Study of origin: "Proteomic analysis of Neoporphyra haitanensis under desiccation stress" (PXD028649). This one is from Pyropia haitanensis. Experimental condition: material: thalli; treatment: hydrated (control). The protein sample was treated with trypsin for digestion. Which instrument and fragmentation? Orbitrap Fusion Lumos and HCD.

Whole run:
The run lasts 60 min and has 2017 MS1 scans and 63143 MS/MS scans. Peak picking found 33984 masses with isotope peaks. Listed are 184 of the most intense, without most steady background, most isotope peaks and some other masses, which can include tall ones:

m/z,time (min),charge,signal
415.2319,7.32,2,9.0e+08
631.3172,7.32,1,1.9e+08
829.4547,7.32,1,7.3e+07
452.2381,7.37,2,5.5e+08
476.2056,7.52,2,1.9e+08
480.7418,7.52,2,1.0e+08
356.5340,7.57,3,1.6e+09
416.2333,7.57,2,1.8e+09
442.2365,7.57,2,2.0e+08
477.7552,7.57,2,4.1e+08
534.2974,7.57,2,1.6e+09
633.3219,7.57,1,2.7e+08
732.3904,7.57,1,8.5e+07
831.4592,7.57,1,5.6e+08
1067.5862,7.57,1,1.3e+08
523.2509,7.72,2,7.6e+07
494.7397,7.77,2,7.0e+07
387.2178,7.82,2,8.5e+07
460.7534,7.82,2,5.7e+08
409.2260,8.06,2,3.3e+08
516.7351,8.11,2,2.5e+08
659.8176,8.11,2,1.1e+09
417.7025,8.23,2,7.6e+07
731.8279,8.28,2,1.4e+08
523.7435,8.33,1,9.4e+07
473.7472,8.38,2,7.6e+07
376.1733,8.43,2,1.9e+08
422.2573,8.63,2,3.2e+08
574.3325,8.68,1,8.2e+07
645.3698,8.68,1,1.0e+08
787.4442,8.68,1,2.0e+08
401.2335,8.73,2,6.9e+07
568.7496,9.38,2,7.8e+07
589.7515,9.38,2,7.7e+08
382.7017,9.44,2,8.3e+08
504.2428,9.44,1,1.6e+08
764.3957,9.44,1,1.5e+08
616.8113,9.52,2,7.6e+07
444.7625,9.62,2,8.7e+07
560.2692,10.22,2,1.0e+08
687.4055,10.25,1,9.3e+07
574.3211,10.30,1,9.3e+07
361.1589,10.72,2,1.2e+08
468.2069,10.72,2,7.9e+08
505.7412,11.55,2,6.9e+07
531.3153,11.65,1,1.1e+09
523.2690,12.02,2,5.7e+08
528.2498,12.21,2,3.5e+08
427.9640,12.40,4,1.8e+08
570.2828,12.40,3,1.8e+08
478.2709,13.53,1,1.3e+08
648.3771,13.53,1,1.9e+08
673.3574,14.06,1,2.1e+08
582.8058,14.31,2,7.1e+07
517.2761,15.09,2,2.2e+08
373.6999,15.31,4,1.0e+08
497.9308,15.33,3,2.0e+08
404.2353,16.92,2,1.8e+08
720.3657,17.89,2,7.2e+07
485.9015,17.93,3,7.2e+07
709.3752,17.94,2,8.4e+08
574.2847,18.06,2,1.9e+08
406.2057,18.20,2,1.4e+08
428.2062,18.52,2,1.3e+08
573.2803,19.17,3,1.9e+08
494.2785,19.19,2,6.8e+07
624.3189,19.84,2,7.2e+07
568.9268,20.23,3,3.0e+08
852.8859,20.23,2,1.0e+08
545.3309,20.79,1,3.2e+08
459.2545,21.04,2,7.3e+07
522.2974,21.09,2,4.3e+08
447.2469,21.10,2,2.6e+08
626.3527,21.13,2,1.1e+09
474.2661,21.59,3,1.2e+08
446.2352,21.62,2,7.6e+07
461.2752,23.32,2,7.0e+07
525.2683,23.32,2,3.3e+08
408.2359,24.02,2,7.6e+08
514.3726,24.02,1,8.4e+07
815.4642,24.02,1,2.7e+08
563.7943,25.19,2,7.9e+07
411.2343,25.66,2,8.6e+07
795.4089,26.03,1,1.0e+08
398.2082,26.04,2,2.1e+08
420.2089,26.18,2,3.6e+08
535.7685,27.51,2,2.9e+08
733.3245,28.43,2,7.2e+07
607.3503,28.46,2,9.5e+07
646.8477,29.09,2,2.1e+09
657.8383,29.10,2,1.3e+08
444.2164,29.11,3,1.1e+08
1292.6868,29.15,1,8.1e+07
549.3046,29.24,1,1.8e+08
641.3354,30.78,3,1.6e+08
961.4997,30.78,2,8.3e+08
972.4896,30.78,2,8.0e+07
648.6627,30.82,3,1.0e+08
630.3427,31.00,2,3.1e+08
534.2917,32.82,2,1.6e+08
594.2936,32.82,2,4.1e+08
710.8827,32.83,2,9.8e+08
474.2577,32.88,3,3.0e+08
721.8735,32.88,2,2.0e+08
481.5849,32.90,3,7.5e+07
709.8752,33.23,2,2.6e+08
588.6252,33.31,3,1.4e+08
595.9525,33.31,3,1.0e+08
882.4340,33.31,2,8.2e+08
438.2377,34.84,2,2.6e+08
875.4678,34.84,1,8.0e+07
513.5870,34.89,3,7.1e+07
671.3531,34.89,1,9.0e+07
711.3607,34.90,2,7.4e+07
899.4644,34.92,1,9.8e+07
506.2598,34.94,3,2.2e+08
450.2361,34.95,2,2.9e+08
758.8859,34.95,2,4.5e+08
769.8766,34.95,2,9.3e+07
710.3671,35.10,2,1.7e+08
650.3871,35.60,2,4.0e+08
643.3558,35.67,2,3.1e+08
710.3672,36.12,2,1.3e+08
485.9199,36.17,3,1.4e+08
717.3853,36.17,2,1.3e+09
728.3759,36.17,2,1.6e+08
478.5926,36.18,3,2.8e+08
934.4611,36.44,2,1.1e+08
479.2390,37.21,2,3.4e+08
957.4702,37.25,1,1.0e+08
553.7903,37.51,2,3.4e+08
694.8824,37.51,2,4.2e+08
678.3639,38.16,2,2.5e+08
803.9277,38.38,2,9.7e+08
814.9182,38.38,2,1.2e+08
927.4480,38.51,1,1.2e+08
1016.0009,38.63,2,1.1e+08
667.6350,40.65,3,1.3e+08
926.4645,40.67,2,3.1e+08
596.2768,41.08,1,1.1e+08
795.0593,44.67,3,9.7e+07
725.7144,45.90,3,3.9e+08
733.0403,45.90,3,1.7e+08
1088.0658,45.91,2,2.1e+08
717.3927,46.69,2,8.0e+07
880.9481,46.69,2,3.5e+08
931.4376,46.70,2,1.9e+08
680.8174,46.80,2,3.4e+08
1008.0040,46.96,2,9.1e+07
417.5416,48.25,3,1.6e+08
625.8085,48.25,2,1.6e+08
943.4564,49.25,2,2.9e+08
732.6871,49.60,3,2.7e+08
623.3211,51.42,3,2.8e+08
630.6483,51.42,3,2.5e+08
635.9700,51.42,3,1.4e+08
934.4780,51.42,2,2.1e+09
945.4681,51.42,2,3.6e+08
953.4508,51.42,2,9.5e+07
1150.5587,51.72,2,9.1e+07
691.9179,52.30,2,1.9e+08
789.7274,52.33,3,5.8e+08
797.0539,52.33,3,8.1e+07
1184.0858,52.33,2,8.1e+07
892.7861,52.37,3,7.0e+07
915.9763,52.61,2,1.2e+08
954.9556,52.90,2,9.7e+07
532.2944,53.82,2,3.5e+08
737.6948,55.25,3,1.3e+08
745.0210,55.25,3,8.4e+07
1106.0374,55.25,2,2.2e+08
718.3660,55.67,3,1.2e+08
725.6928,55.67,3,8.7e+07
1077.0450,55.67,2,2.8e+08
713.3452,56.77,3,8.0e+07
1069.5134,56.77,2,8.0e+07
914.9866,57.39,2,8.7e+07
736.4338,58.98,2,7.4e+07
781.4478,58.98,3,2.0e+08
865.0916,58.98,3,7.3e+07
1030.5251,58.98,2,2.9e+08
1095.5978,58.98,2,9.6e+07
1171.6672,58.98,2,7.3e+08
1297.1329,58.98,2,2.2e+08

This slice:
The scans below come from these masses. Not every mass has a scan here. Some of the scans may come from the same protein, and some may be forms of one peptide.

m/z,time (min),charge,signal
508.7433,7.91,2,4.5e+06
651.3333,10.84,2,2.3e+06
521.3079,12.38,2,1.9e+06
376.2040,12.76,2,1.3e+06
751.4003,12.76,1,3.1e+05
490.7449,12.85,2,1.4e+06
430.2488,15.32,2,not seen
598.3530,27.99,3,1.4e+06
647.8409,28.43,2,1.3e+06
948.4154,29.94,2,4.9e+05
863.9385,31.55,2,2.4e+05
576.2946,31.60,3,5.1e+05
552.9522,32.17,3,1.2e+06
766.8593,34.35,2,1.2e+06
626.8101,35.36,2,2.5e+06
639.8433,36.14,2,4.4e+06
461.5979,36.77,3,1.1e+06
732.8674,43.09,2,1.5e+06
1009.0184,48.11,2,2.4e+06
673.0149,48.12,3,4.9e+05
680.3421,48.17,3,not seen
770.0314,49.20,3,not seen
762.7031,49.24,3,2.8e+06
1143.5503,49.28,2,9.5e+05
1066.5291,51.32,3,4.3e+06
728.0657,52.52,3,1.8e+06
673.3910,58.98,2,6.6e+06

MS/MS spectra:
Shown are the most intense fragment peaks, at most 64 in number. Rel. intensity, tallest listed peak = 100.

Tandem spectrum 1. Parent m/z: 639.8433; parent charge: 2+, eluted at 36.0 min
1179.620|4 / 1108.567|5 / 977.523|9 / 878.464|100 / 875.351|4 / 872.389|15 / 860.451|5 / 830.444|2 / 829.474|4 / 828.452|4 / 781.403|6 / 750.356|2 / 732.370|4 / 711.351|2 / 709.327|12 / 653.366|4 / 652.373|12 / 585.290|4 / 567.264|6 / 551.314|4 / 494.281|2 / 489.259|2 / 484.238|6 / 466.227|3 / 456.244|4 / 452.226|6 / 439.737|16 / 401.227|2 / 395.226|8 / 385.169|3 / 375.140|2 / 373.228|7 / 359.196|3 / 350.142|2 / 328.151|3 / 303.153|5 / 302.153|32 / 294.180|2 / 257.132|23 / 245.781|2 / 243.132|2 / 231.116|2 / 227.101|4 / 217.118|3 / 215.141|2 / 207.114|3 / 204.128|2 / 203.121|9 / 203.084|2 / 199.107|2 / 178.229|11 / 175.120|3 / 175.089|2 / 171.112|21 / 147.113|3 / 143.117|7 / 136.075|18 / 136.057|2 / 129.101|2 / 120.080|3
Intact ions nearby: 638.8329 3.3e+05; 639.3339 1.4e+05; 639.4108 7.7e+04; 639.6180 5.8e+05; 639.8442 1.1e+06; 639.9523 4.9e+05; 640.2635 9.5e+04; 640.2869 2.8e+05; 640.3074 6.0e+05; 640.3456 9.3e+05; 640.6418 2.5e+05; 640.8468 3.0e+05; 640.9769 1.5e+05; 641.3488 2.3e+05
What each peak is: imm. F (120.080) | y1-H2O (129.101) | a2 (143.117) | y1 (147.113) | b2 (171.112) | internal AM-CO (175.089) | internal PE-CO (199.107) | internal AM (203.084) | internal MV-CO (203.121) | internal PE (227.101) | internal MV (231.116) | y2 (294.180) | b3 (302.153) | internal PET (328.151) | a4 (373.228) | internal PETG (385.169) | y3 (395.226) | b4 (401.227) | y8++ (439.737) | internal PETGV (484.238) | y5 (551.314) | internal PETGVT (585.290) | y6 (652.373) | y7 (781.403) | y8-H2O (860.451) | y8 (878.464) | y9 (977.523) | y10 (1108.567) | y11 (1179.620)
First choice: VAMVPETGVTFK [0.99]

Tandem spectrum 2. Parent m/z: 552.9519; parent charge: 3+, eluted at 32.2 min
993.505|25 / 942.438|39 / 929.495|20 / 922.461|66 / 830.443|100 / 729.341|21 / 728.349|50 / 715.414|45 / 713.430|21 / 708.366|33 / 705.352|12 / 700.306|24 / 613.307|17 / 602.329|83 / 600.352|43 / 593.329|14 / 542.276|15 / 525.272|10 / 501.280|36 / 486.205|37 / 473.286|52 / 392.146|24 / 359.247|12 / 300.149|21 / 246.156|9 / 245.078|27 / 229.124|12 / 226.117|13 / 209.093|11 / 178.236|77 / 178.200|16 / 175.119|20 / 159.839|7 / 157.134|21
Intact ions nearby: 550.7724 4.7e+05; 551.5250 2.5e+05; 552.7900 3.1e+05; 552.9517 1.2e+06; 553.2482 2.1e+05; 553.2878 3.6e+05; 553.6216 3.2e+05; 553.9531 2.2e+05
What each peak is: no ion series assigned
First choice: unknown

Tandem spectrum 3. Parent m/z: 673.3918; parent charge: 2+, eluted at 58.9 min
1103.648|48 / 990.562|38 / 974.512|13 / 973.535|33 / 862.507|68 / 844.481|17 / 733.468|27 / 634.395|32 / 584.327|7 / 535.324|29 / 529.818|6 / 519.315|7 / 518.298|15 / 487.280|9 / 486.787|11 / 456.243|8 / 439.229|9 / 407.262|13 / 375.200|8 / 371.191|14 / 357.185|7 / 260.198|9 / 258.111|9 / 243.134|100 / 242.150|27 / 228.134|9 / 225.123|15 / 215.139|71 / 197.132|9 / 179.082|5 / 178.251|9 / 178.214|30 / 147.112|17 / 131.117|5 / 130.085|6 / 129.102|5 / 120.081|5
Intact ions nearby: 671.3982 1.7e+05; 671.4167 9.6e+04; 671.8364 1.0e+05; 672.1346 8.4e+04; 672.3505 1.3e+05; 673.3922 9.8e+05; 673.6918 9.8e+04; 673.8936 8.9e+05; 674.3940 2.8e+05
What each peak is: imm. F (120.081) | y1-H2O (129.102) | y1-NH3 (130.085) | y1 (147.112) | a2 (215.139) | b2-H2O (225.123) | internal VQ (228.134) | internal LQ (242.150) | b2 (243.134) | internal QE (258.111) | y2 (260.198) | internal ELQ (371.191) | y3 (407.262) | internal QEVV (456.243) | y8-H2O++ (486.787) | y8-NH3++ (487.280) | y4-NH3 (518.298) | y4 (535.324) | y5 (634.395) | y6 (733.468) | y7 (862.507) | y8-NH3 (973.535) | y8 (990.562) | y9 (1103.648)
First choice: LELQEVVQFLK [0.99]

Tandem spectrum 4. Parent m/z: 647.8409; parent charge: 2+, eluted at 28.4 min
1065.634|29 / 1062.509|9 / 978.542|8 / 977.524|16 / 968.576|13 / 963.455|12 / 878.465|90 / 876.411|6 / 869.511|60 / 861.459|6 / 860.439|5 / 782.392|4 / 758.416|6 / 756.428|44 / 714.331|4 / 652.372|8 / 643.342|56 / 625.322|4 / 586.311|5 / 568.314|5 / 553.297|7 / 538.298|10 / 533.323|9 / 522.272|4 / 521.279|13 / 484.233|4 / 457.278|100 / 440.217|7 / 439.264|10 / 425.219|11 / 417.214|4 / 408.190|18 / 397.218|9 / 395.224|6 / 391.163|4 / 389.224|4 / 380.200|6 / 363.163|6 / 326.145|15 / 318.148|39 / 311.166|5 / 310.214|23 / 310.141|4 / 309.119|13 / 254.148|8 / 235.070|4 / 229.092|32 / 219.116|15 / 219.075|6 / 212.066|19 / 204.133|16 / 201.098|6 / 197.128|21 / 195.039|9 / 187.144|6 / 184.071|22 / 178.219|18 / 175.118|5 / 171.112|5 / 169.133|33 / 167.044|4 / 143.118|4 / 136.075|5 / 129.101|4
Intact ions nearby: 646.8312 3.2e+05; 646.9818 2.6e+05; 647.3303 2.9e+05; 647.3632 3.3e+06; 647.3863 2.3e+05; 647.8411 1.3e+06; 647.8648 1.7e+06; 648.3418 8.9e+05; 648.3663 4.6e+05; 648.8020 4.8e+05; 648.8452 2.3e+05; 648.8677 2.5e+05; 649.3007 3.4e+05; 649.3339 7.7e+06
Against scan 1, this peptide measures about 16.00 Da heavier. Shared peaks include scan 1's b2, y3, y6, y8 and y9. Shifted by that mass: that scan's b3 to 318.148, b4 to 417.214.
What each peak is: y1-H2O (129.101) | a2 (143.118) | b2 (171.112) | b3-CH4SO (254.148) | b3 (318.148) | y3 (395.224) | b4 (417.214) | y6 (652.372) | y8-H2O (860.439) | y8 (878.465) | y9 (977.524)
First choice: VAM[Oxidation]VPETGVTFK [0.90]
Likely co-fragmented peptide: NNPVLIGEPGVGK, 2+, precursor 647.36. Ions: y2 (204.133) | b2 (229.092) | b3 (326.145) | y5 (457.278) | b5 (538.298) | y7 (643.342) | y8 (756.428) | y9 (869.511) | y10 (968.576) | y11 (1065.634)

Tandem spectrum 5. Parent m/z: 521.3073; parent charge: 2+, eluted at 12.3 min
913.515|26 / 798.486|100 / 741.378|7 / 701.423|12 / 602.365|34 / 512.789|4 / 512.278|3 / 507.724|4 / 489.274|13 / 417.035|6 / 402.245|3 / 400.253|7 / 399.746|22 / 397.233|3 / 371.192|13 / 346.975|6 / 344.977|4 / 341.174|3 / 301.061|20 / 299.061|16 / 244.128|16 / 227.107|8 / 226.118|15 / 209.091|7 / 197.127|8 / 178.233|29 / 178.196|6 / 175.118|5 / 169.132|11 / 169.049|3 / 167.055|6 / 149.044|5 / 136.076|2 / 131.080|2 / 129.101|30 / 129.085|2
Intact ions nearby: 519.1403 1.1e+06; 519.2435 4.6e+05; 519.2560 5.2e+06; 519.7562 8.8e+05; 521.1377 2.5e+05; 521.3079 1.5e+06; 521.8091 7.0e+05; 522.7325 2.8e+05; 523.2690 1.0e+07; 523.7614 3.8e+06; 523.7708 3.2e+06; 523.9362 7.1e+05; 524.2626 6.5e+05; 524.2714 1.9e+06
What each peak is: internal PV-CO (169.132) | y1 (175.118) | internal PV (197.127) | b2-H2O (226.118) | b2-NH3 (227.107) | b2 (244.128) | y7++ (399.746) | y3 (402.245) | y4 (489.274) | parent-NH3++ (512.789) | y5 (602.365) | y6 (701.423) | y7 (798.486) | y8 (913.515)
First choice: KDPVLSVQR [0.99]

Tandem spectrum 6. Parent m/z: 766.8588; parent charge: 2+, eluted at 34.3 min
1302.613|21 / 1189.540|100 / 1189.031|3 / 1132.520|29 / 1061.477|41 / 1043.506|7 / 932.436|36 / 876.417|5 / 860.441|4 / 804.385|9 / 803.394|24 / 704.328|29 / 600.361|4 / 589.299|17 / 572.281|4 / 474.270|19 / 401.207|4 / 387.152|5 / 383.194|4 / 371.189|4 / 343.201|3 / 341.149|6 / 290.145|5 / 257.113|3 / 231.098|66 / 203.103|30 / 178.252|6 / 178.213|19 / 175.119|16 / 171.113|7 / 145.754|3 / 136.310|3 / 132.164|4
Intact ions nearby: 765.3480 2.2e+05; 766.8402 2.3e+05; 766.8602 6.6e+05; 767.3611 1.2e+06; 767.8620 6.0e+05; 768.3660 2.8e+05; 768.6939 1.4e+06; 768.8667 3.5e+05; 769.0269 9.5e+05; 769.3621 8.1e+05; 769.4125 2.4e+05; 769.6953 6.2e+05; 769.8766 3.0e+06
What each peak is: internal IG (171.113) | y1 (175.119) | a2 (203.103) | b2 (231.098) | y2 (290.145) | b4-H2O (383.194) | internal GAEE (387.152) | b4 (401.207) | y4 (474.270) | y5-NH3 (572.281) | y5 (589.299) | y6 (704.328) | y7 (803.394) | y8 (932.436) | y9 (1061.477) | y10 (1132.520) | y11 (1189.540) | y12 (1302.613)
First choice: TEIGAEEVDDALDR [0.99]

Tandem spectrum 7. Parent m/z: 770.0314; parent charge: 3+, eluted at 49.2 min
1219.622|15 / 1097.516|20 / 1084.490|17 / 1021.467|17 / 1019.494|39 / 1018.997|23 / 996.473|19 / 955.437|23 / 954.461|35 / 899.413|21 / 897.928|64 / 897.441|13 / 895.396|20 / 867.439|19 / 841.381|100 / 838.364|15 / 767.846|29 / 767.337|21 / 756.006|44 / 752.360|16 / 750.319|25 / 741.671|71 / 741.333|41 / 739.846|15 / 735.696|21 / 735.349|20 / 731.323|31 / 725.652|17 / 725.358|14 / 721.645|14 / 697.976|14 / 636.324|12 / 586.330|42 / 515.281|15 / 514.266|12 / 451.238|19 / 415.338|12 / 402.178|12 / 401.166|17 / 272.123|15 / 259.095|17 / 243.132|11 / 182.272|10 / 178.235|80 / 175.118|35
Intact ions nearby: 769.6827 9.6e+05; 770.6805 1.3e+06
What each peak is: no ion series assigned
First choice: not identified

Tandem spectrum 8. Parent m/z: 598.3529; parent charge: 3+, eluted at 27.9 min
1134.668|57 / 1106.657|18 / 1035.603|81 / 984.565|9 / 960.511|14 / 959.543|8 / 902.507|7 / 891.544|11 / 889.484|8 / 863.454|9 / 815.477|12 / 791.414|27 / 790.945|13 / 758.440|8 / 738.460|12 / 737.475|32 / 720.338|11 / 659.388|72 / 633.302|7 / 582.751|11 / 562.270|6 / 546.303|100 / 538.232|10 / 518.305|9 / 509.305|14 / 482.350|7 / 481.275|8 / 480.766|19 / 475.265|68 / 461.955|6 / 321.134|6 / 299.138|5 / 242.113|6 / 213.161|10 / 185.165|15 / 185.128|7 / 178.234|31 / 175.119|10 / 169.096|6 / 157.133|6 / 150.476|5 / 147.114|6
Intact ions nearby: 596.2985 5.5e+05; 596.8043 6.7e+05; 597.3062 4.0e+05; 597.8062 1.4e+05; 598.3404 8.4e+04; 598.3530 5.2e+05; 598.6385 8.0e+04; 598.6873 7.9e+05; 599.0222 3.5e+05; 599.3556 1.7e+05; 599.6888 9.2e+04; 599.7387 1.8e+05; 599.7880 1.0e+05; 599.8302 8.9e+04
What each peak is: internal IA-CO (157.133) | internal AP (169.096) | y1 (175.119) | internal IA (185.128) | a2 (185.165) | b2 (213.161) | internal PGS (242.113) | internal PGSG (299.138) | y5 (475.265) | b10-NH3++ (481.275) | b4 (482.350) | b11-H2O++ (509.305) | b11++ (518.305) | y6 (546.303) | y7 (659.388) | b7 (737.475) | y17++ (790.945) | y9 (815.477) | b9 (891.544) | y10 (902.507) | y11 (959.543) | b11 (1035.603) | b12 (1134.668)
First choice: VILRPSAPGSGVIAGGSVR [0.99]

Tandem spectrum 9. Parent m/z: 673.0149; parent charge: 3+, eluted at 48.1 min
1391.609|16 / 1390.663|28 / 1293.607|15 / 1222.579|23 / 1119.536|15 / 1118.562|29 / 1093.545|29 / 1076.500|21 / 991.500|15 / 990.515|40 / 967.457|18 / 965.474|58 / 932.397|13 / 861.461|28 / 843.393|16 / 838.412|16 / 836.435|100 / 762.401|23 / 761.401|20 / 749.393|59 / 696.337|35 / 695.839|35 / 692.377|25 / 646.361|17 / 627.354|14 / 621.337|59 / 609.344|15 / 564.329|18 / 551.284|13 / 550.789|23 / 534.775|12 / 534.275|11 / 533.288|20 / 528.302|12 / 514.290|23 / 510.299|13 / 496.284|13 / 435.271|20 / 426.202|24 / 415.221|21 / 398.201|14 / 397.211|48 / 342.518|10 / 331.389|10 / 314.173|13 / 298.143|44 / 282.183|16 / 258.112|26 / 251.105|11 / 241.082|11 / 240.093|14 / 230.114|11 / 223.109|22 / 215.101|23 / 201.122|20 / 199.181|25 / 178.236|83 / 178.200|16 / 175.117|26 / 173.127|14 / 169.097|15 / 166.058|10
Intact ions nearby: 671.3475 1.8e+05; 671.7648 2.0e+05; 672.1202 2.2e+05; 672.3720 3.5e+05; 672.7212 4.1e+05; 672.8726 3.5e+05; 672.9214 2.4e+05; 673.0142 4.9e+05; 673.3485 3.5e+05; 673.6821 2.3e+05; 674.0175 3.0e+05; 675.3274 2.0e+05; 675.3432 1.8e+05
What each peak is: internal PA (169.097) | y1 (175.117) | internal VT (201.122) | b2 (215.101) | internal LPA (282.183) | internal PAE (298.143) | b3 (314.173) | b4-H2O (397.211) | b4 (415.221) | internal PAEQ (426.202) | y3 (435.271) | b5-H2O (496.284) | b5 (514.290) | y5 (621.337) | y6 (692.377) | y13++ (695.839) | y13++ isotope (696.337) | y7 (749.393) | y8 (836.435) | y9 (965.474) | y10-NH3 (1076.500) | y10 (1093.545) | y11 (1222.579) | y12 (1293.607) | y13 (1390.663)
First choice: VDVTVLPAEQESGAGEFLR [0.99]

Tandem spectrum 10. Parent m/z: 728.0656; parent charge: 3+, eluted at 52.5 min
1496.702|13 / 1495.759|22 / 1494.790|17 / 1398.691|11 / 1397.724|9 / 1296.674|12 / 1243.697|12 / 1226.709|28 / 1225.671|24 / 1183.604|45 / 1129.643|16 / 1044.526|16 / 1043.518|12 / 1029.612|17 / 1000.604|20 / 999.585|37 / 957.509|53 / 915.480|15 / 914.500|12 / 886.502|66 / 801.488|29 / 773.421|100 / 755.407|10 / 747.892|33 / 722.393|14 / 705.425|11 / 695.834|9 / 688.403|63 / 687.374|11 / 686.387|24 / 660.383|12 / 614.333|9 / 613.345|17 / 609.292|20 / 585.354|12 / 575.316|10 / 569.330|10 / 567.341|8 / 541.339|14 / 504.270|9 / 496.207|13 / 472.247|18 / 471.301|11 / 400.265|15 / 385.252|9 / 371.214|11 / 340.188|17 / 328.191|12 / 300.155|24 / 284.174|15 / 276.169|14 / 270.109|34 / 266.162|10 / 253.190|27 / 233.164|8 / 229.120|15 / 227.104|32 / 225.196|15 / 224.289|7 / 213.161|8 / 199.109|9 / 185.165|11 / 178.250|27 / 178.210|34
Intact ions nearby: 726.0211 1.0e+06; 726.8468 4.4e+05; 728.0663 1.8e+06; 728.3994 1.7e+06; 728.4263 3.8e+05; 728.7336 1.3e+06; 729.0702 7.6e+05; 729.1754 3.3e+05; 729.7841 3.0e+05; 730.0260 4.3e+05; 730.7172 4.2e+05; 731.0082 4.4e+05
What each peak is: no ion series assigned
First choice: no peptide assigned

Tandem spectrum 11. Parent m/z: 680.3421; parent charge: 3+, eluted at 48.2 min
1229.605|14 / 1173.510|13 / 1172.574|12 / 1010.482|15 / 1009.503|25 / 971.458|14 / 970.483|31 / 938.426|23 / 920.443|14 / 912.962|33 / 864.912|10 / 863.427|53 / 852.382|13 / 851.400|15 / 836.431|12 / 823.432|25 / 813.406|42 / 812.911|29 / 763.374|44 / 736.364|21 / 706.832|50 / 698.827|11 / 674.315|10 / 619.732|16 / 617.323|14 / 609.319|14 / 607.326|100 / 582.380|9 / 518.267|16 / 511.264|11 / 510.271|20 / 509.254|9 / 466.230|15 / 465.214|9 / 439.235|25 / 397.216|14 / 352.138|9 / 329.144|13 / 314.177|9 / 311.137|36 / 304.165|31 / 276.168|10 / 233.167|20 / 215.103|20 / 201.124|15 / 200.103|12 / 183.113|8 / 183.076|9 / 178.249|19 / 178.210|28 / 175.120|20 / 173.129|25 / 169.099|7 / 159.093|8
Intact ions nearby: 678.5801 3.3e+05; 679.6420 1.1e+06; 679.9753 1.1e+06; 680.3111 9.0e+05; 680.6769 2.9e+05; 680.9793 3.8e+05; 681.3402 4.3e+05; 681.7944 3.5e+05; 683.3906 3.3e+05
What each peak is: y1 (175.120) | b2 (215.103) | b3 (314.177) | b4-H2O (397.216) | y13++ (706.832) | y14++ (763.374) | y15++ (812.911) | y15++ isotope (813.406) | y8 (836.431) | y16++ (863.427) | y17++ (912.962) | y18++ (970.483)
First choice: VDVTVLPAEQESGAGEFLR and a sodium ion in place of a proton (+21.982 Da), position not fixed by the fragments [0.40] / anything else [0.60]

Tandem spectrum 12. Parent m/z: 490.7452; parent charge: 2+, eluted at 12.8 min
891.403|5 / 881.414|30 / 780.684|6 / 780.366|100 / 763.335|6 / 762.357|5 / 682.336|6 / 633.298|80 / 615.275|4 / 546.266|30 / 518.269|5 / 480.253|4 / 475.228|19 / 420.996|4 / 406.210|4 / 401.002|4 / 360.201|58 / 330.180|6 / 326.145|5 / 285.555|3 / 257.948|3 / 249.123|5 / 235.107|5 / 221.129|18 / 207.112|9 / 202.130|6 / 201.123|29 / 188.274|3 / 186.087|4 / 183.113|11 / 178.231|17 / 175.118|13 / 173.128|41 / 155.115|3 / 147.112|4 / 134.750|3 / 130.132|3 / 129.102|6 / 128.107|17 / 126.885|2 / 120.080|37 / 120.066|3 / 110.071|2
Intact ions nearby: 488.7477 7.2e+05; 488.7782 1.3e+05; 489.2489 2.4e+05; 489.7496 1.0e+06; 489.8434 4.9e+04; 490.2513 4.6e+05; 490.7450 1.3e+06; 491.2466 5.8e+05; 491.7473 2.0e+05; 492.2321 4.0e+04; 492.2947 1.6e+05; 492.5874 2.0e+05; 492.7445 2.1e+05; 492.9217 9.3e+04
What each peak is: imm. F (120.080) | a2 (173.128) | y1 (175.118) | b2-H2O (183.113) | internal GQ (186.087) | b2 (201.123) | internal FS-CO (207.112) | internal TF-CO (221.129) | internal FS (235.107) | internal TF (249.123) | b3-H2O (330.180) | y3 (360.201) | y4 (475.228) | y5 (546.266) | y6 (633.298) | y7-H2O (762.357) | y7-NH3 (763.335) | y7 (780.366) | y8 (881.414)
First choice: VTFSADGQR [0.99]

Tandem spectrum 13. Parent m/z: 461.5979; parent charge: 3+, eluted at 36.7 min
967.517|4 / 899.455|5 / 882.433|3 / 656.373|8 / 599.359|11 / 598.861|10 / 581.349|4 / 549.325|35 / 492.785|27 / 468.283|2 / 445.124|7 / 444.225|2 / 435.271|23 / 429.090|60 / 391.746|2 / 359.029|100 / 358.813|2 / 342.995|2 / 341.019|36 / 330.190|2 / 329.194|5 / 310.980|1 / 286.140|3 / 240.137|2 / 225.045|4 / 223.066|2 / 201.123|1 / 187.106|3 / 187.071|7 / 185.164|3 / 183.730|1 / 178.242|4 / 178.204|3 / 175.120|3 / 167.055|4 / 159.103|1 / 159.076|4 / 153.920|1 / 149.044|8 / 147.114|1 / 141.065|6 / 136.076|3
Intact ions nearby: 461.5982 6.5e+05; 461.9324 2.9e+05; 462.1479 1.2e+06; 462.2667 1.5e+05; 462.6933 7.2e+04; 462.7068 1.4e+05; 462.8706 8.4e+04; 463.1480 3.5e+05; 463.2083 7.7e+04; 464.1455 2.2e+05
What each peak is: a2 (159.076) | y1 (175.120) | b2 (187.071) | b3 (286.140) | y3 (329.194) | y8++ (435.271) | y9++ (492.785) | y10++ (549.325) | y5-NH3 (581.349) | y11++ (598.861) | y11++ isotope (599.359) | y12++ (656.373)
First choice: ADVLDSALLRPGR [0.99]

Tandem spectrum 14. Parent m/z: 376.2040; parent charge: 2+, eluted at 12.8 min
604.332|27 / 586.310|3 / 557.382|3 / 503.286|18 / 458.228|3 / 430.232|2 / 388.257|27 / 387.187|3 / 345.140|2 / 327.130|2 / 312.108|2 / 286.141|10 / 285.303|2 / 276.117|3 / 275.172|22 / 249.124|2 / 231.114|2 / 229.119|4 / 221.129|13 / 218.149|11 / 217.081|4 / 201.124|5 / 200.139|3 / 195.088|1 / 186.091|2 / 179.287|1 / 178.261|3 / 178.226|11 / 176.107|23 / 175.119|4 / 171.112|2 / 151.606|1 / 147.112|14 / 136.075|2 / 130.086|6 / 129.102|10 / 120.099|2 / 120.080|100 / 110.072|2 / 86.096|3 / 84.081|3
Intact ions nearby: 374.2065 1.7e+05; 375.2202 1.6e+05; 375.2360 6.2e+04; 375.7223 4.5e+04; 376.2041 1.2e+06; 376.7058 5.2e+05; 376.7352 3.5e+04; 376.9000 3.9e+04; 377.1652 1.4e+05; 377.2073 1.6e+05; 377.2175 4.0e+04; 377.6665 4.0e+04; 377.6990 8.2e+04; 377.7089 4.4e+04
What each peak is: imm. K-NH3 (84.081) | imm. L/I (86.096) | imm. F (120.080) | y1-H2O (129.102) | y1-NH3 (130.086) | y1 (147.112) | internal LG (171.112) | y2-H2O (200.139) | y2-NH3 (201.124) | internal TD (217.081) | y2 (218.149) | a2 (221.129) | internal DL (229.119) | b2-H2O (231.114) | b2 (249.124) | y3 (275.172) | internal DLG (286.141) | internal TDLG (387.187) | y4 (388.257) | y5 (503.286) | y6 (604.332)
First choice: FTDLGAK [0.99]

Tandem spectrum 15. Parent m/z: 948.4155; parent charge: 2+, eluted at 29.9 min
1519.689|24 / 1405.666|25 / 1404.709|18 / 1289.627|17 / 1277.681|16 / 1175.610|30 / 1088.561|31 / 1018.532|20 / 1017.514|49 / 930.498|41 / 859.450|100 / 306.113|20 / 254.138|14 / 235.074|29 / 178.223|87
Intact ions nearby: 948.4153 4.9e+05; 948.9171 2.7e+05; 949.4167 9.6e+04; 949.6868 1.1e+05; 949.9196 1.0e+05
What each peak is: b2 (235.074) | b3 (306.113) | y7 (859.450) | y9 (1017.514) | y10 (1088.561) | y12 (1289.627) | y14 (1519.689)
First choice: SM[Oxidation]AADDNSASAPSLSNWR [0.90]

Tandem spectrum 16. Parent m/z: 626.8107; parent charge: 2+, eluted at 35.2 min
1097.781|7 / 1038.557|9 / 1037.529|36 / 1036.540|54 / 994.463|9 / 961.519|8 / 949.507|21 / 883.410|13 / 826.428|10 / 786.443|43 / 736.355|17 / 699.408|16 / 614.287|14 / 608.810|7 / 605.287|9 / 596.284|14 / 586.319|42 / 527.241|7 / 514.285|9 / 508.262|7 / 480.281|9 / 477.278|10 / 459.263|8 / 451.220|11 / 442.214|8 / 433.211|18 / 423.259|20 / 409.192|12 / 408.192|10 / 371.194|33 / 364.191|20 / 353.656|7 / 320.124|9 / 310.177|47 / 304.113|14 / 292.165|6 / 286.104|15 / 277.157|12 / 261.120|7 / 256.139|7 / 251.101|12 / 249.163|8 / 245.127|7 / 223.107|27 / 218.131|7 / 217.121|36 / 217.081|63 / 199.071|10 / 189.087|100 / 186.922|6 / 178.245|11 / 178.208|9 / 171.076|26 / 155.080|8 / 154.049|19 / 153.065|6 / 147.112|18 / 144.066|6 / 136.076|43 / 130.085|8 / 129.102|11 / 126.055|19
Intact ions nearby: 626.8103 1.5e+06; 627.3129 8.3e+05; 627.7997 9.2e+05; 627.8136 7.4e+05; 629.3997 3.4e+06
What each peak is: y1-H2O (129.102) | y1-NH3 (130.085) | imm. Y (136.076) | y1 (147.112) | a2 (189.087) | b2-H2O (199.071) | b2 (217.081) | internal SY-CO (223.107) | internal SY (251.101) | b3-H2O (286.104) | y2-H2O (292.165) | b3 (304.113) | y2 (310.177) | y3 (423.259) | internal SYSI (451.220) | y4 (586.319) | y5 (699.408) | y6 (786.443) | y7 (949.507) | y8 (1036.540)
First choice: SESYSIYIYK [0.99]

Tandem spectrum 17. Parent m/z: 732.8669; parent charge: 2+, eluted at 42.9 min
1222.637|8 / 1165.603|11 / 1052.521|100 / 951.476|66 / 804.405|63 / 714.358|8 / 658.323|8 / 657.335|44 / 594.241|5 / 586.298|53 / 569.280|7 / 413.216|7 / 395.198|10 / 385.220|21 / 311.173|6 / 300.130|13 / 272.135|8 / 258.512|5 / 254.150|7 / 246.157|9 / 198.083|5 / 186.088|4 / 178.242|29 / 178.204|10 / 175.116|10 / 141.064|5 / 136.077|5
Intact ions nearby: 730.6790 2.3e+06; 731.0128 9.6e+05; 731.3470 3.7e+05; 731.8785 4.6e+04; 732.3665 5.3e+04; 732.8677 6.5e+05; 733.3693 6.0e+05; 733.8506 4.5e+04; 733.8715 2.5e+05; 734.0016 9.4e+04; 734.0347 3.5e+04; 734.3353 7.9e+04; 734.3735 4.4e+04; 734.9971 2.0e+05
What each peak is: b3 (186.088) | y2 (246.157) | a5 (272.135) | b5 (300.130) | a6 (385.220) | b6 (413.216) | y5 (586.298) | y6 (657.335) | y7 (804.405) | y8 (951.476) | y9 (1052.521) | y10 (1165.603) | y11 (1222.637)
First choice: GGAGGLTFFAPNEAR [0.99]

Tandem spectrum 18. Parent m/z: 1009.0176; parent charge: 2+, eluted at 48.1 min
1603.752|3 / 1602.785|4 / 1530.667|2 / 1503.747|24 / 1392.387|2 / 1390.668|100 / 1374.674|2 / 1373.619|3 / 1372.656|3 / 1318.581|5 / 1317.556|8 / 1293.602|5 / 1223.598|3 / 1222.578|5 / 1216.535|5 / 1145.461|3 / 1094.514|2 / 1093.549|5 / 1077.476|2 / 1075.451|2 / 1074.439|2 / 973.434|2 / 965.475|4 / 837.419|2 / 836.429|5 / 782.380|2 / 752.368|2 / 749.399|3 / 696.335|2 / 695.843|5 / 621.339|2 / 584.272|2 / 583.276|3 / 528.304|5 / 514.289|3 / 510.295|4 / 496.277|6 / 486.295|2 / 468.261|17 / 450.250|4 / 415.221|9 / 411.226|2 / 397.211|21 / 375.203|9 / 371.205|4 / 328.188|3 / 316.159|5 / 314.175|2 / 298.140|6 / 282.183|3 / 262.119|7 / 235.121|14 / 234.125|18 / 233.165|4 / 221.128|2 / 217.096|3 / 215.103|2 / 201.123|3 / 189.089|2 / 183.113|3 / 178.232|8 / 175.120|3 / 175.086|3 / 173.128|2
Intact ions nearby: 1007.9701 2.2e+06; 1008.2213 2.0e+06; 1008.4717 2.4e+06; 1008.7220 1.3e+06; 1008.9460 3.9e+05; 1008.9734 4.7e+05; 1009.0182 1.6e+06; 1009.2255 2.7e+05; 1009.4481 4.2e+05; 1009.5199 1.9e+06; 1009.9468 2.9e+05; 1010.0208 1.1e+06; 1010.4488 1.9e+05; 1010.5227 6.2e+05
The same neutral mass as scan 9, at another charge and at about the same time. Shared peaks include scan 9's y5, y7, y8, y9, y11, y12, y13 and y13++.
What each peak is: internal VT-CO (173.128) | y1 (175.120) | internal VT-H2O (183.113) | internal VT (201.123) | b2 (215.103) | internal LPA (282.183) | internal PAE (298.140) | b3 (314.175) | b4-H2O (397.211) | internal LPAE (411.226) | b4 (415.221) | a5 (486.295) | b5-H2O (496.277) | b5 (514.289) | y5 (621.339) | y13++ (695.843) | y7 (749.399) | y8 (836.429) | y9 (965.475) | y11 (1222.578) | y12 (1293.602) | y13-H2O (1372.656) | y13 (1390.668) | y14 (1503.747)
First choice: VDVTVLPAEQESGAGEFLR [0.99]

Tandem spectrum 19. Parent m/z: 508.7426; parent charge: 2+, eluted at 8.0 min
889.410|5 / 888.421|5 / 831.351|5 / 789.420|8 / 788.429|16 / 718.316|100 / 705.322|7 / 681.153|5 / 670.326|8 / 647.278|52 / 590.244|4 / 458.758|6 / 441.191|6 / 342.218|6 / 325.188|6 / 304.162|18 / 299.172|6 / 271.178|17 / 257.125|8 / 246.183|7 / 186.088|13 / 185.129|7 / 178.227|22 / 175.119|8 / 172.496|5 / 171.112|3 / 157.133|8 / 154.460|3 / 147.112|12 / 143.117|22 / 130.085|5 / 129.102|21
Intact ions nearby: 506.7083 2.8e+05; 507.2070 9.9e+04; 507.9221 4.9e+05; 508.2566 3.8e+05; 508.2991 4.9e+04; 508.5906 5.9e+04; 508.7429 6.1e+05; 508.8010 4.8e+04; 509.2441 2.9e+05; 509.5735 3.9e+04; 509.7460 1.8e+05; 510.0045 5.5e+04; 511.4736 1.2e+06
What each peak is: internal GI-CO (143.117) | internal IA-CO (157.133) | internal GI (171.112) | y1 (175.119) | internal IA (185.129) | b3 (186.088) | a4 (271.178) | b4 (299.172) | y2 (304.162) | y5 (590.244) | y6 (647.278) | y7 (718.316) | y9 (888.421)
First choice: GAGIAGGNDER [0.99]

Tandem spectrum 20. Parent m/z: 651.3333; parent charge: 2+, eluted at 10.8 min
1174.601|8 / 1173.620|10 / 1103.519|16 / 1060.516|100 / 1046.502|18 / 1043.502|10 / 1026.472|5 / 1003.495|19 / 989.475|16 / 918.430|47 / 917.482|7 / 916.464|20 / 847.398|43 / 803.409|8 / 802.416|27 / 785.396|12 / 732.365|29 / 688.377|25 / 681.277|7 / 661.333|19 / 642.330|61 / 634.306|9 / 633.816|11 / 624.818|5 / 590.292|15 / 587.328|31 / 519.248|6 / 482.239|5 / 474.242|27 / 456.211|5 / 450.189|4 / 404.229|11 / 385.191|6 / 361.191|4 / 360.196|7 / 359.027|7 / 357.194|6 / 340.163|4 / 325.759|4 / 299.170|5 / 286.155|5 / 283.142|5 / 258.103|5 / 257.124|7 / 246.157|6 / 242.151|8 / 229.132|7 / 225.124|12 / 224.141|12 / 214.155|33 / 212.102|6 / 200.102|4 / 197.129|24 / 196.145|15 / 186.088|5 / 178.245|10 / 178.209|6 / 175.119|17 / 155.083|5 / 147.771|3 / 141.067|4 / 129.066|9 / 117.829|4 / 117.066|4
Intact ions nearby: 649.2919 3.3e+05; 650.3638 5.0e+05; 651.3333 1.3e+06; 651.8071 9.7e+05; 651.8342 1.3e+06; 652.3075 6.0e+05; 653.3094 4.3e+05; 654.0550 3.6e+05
What each peak is: y1 (175.119) | internal NA (186.088) | a2 (214.155) | b2-H2O (224.141) | b2-NH3 (225.124) | y2-NH3 (229.132) | b2 (242.151) | y2 (246.157) | b3 (299.170) | y3 (360.196) | y4 (474.242) | b5-H2O (482.239) | y5 (587.328) | parent-H2O++ (642.330) | y6 (688.377) | y7-NH3 (785.396) | y7 (802.416) | y8 (916.464) | y9 (1003.495) | y10-NH3 (1043.502) | y10 (1060.516)
First choice: QLGSNNTLNNAR [0.99]

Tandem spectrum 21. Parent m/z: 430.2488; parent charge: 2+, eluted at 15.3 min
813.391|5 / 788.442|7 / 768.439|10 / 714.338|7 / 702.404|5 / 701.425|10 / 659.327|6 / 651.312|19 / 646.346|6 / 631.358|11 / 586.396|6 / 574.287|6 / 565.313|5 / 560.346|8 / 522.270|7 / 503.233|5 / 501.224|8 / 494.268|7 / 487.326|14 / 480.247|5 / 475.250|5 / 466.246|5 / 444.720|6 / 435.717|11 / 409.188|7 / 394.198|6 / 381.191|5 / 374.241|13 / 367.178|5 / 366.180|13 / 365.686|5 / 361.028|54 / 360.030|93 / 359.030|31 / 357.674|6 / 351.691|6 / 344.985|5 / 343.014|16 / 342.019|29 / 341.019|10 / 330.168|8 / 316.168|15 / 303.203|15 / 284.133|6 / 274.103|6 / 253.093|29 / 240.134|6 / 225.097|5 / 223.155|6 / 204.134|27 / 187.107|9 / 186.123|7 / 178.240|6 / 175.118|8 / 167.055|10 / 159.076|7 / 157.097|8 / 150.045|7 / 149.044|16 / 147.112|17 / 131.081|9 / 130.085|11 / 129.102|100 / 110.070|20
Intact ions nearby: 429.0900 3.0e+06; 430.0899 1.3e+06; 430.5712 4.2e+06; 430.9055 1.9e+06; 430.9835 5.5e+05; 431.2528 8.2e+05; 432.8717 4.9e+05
What each peak is: y1-H2O (129.102) | y1-NH3 (130.085) | a2 (131.081) | y1 (147.112) | b2 (159.076) | b3 (274.103) | y4 (374.241) | y5 (487.326) | y6 (586.396) | y7 (701.425) | y8 (788.442)
First choice: ASDVIGAVK [0.90]

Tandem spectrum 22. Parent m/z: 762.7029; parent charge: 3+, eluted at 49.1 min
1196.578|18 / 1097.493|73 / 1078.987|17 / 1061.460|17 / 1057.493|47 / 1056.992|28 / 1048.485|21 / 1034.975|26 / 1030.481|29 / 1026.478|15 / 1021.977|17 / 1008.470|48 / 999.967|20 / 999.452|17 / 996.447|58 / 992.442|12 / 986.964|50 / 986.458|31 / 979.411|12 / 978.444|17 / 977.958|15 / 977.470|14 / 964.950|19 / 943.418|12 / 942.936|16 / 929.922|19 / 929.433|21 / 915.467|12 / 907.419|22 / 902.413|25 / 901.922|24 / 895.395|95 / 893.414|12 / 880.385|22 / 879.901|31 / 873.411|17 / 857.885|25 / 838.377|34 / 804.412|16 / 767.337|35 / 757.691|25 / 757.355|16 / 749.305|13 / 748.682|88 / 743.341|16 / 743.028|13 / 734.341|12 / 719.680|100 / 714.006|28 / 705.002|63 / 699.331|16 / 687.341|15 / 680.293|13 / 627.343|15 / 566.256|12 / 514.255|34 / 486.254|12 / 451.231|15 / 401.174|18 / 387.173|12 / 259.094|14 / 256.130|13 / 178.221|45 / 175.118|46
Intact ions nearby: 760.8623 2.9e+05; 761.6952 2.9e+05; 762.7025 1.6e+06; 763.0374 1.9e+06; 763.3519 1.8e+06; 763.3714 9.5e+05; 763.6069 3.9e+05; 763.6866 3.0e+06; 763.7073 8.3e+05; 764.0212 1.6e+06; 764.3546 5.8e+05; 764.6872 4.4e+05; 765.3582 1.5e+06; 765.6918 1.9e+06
What each peak is: y1 (175.118) | b4 (401.174) | y3 (451.231) | b5 (514.255) | y4 (566.256) | b6 (627.343) | y5 (680.293) | y6 (767.337) | y7 (838.377) | y8 (895.395) | y9-H2O (978.444) | y9-NH3 (979.411) | y9 (996.447) | y10 (1097.493) | y11 (1196.578)
First choice: AAEELIFGTSAVTTGASNDFER [0.99]

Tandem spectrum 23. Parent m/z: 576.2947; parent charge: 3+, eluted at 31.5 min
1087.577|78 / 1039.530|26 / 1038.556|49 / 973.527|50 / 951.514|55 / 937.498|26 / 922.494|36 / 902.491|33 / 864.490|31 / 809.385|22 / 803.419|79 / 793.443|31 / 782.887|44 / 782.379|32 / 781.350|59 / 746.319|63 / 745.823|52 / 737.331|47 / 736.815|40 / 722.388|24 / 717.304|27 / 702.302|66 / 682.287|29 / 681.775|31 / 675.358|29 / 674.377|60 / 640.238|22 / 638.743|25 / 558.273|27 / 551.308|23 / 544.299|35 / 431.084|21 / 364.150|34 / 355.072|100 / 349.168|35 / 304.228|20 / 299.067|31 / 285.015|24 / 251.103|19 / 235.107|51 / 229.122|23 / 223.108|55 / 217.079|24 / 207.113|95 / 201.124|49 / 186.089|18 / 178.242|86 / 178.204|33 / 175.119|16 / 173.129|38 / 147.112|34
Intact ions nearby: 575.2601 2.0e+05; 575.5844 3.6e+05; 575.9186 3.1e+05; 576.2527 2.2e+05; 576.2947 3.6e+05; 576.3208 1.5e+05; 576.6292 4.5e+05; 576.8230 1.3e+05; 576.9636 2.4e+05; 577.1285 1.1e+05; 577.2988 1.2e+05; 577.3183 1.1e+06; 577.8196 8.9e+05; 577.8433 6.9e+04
What each peak is: y1 (147.112) | a2 (223.108) | b2 (251.103) | internal SEF (364.150) | y10++ (544.299) | y6 (674.377) | b14-NH3++ (782.379) | b14-NH3++ isotope (782.887) | y7 (803.419) | y8 (902.491) | y9 (973.527) | y10 (1087.577)
First choice: YSEFINAVEANKVDK [0.98]

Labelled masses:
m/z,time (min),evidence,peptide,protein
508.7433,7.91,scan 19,GAGIAGGNDER,Uncharacterized protein (A0ACC3BMM8)
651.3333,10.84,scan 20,QLGSNNTLNNAR,rps5
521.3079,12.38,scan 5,KDPVLSVQR,Uncharacterized protein (A0ACC3BMM8)
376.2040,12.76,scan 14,FTDLGAK,Uncharacterized protein (A0ACC3BMM8)
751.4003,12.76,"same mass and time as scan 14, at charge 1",FTDLGAK,Uncharacterized protein (A0ACC3BMM8)
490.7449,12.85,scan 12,VTFSADGQR,Uncharacterized protein (A0ACC3BMM8)
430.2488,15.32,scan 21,ASDVIGAVK,rps5
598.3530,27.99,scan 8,VILRPSAPGSGVIAGGSVR,rps5
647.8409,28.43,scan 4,VAM[Oxidation]VPETGVTFK,Uncharacterized protein (A0ACC3BMM8)
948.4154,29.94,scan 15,SM[Oxidation]AADDNSASAPSLSNWR,Uncharacterized protein (A0ACC3BMM8)
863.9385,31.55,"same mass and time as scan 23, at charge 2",YSEFINAVEANKVDK,Uncharacterized protein (A0ACC3BMM8)
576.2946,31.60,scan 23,YSEFINAVEANKVDK,Uncharacterized protein (A0ACC3BMM8)
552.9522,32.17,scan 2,unknown,-
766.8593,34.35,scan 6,TEIGAEEVDDALDR,Uncharacterized protein (A0ACC3BMM8)
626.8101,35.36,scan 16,SESYSIYIYK,Uncharacterized protein (A0ACC3BJH9)
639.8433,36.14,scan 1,VAMVPETGVTFK,Uncharacterized protein (A0ACC3BMM8)
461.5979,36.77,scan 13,ADVLDSALLRPGR,Uncharacterized protein (A0ACC3BMM8)
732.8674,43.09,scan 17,GGAGGLTFFAPNEAR,Uncharacterized protein (A0ACC3BMM8)
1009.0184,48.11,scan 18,VDVTVLPAEQESGAGEFLR,Uncharacterized protein (A0ACC3BMM8)
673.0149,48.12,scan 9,VDVTVLPAEQESGAGEFLR,Uncharacterized protein (A0ACC3BMM8)
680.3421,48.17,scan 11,VDVTVLPAEQESGAGEFLR with a sodium ion in place of a proton (+21.982 Da) (unlocalised) (only a guess),"Uncharacterized protein (A0ACC3BMM8), if the peptide is right"
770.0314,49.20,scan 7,unknown,-
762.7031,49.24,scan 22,AAEELIFGTSAVTTGASNDFER,Uncharacterized protein (A0ACC3BMM8)
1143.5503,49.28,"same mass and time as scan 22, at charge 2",AAEELIFGTSAVTTGASNDFER,Uncharacterized protein (A0ACC3BMM8)
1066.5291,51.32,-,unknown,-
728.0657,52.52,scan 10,unknown,-
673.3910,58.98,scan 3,LELQEVVQFLK,Uncharacterized protein (A0ACC3BMM8)

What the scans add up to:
- Scans 1, 3, 4, 5, 6, 9, 12, 13, 14, 15, 17, 18, 19, 22 and 23: 13 peptides of Uncharacterized protein (I4F81_001363, A0ACC3BMM8, Pyropia yezoensis). These scans cover residues 169-210, 241-259, 299-310, 320-330, 335-341, 419-429, 458-470, 536-549, 557-565, 598-612 and 635-656 of its 771 residues. Scan 11 may belong here too.
- Scans 8, 20 and 21: 3 peptides of Small ribosomal subunit protein uS5c (rps5, Q1XDJ0, Pyropia yezoensis). These scans cover residues 59-67, 101-119 and 134-145 of its 174 residues.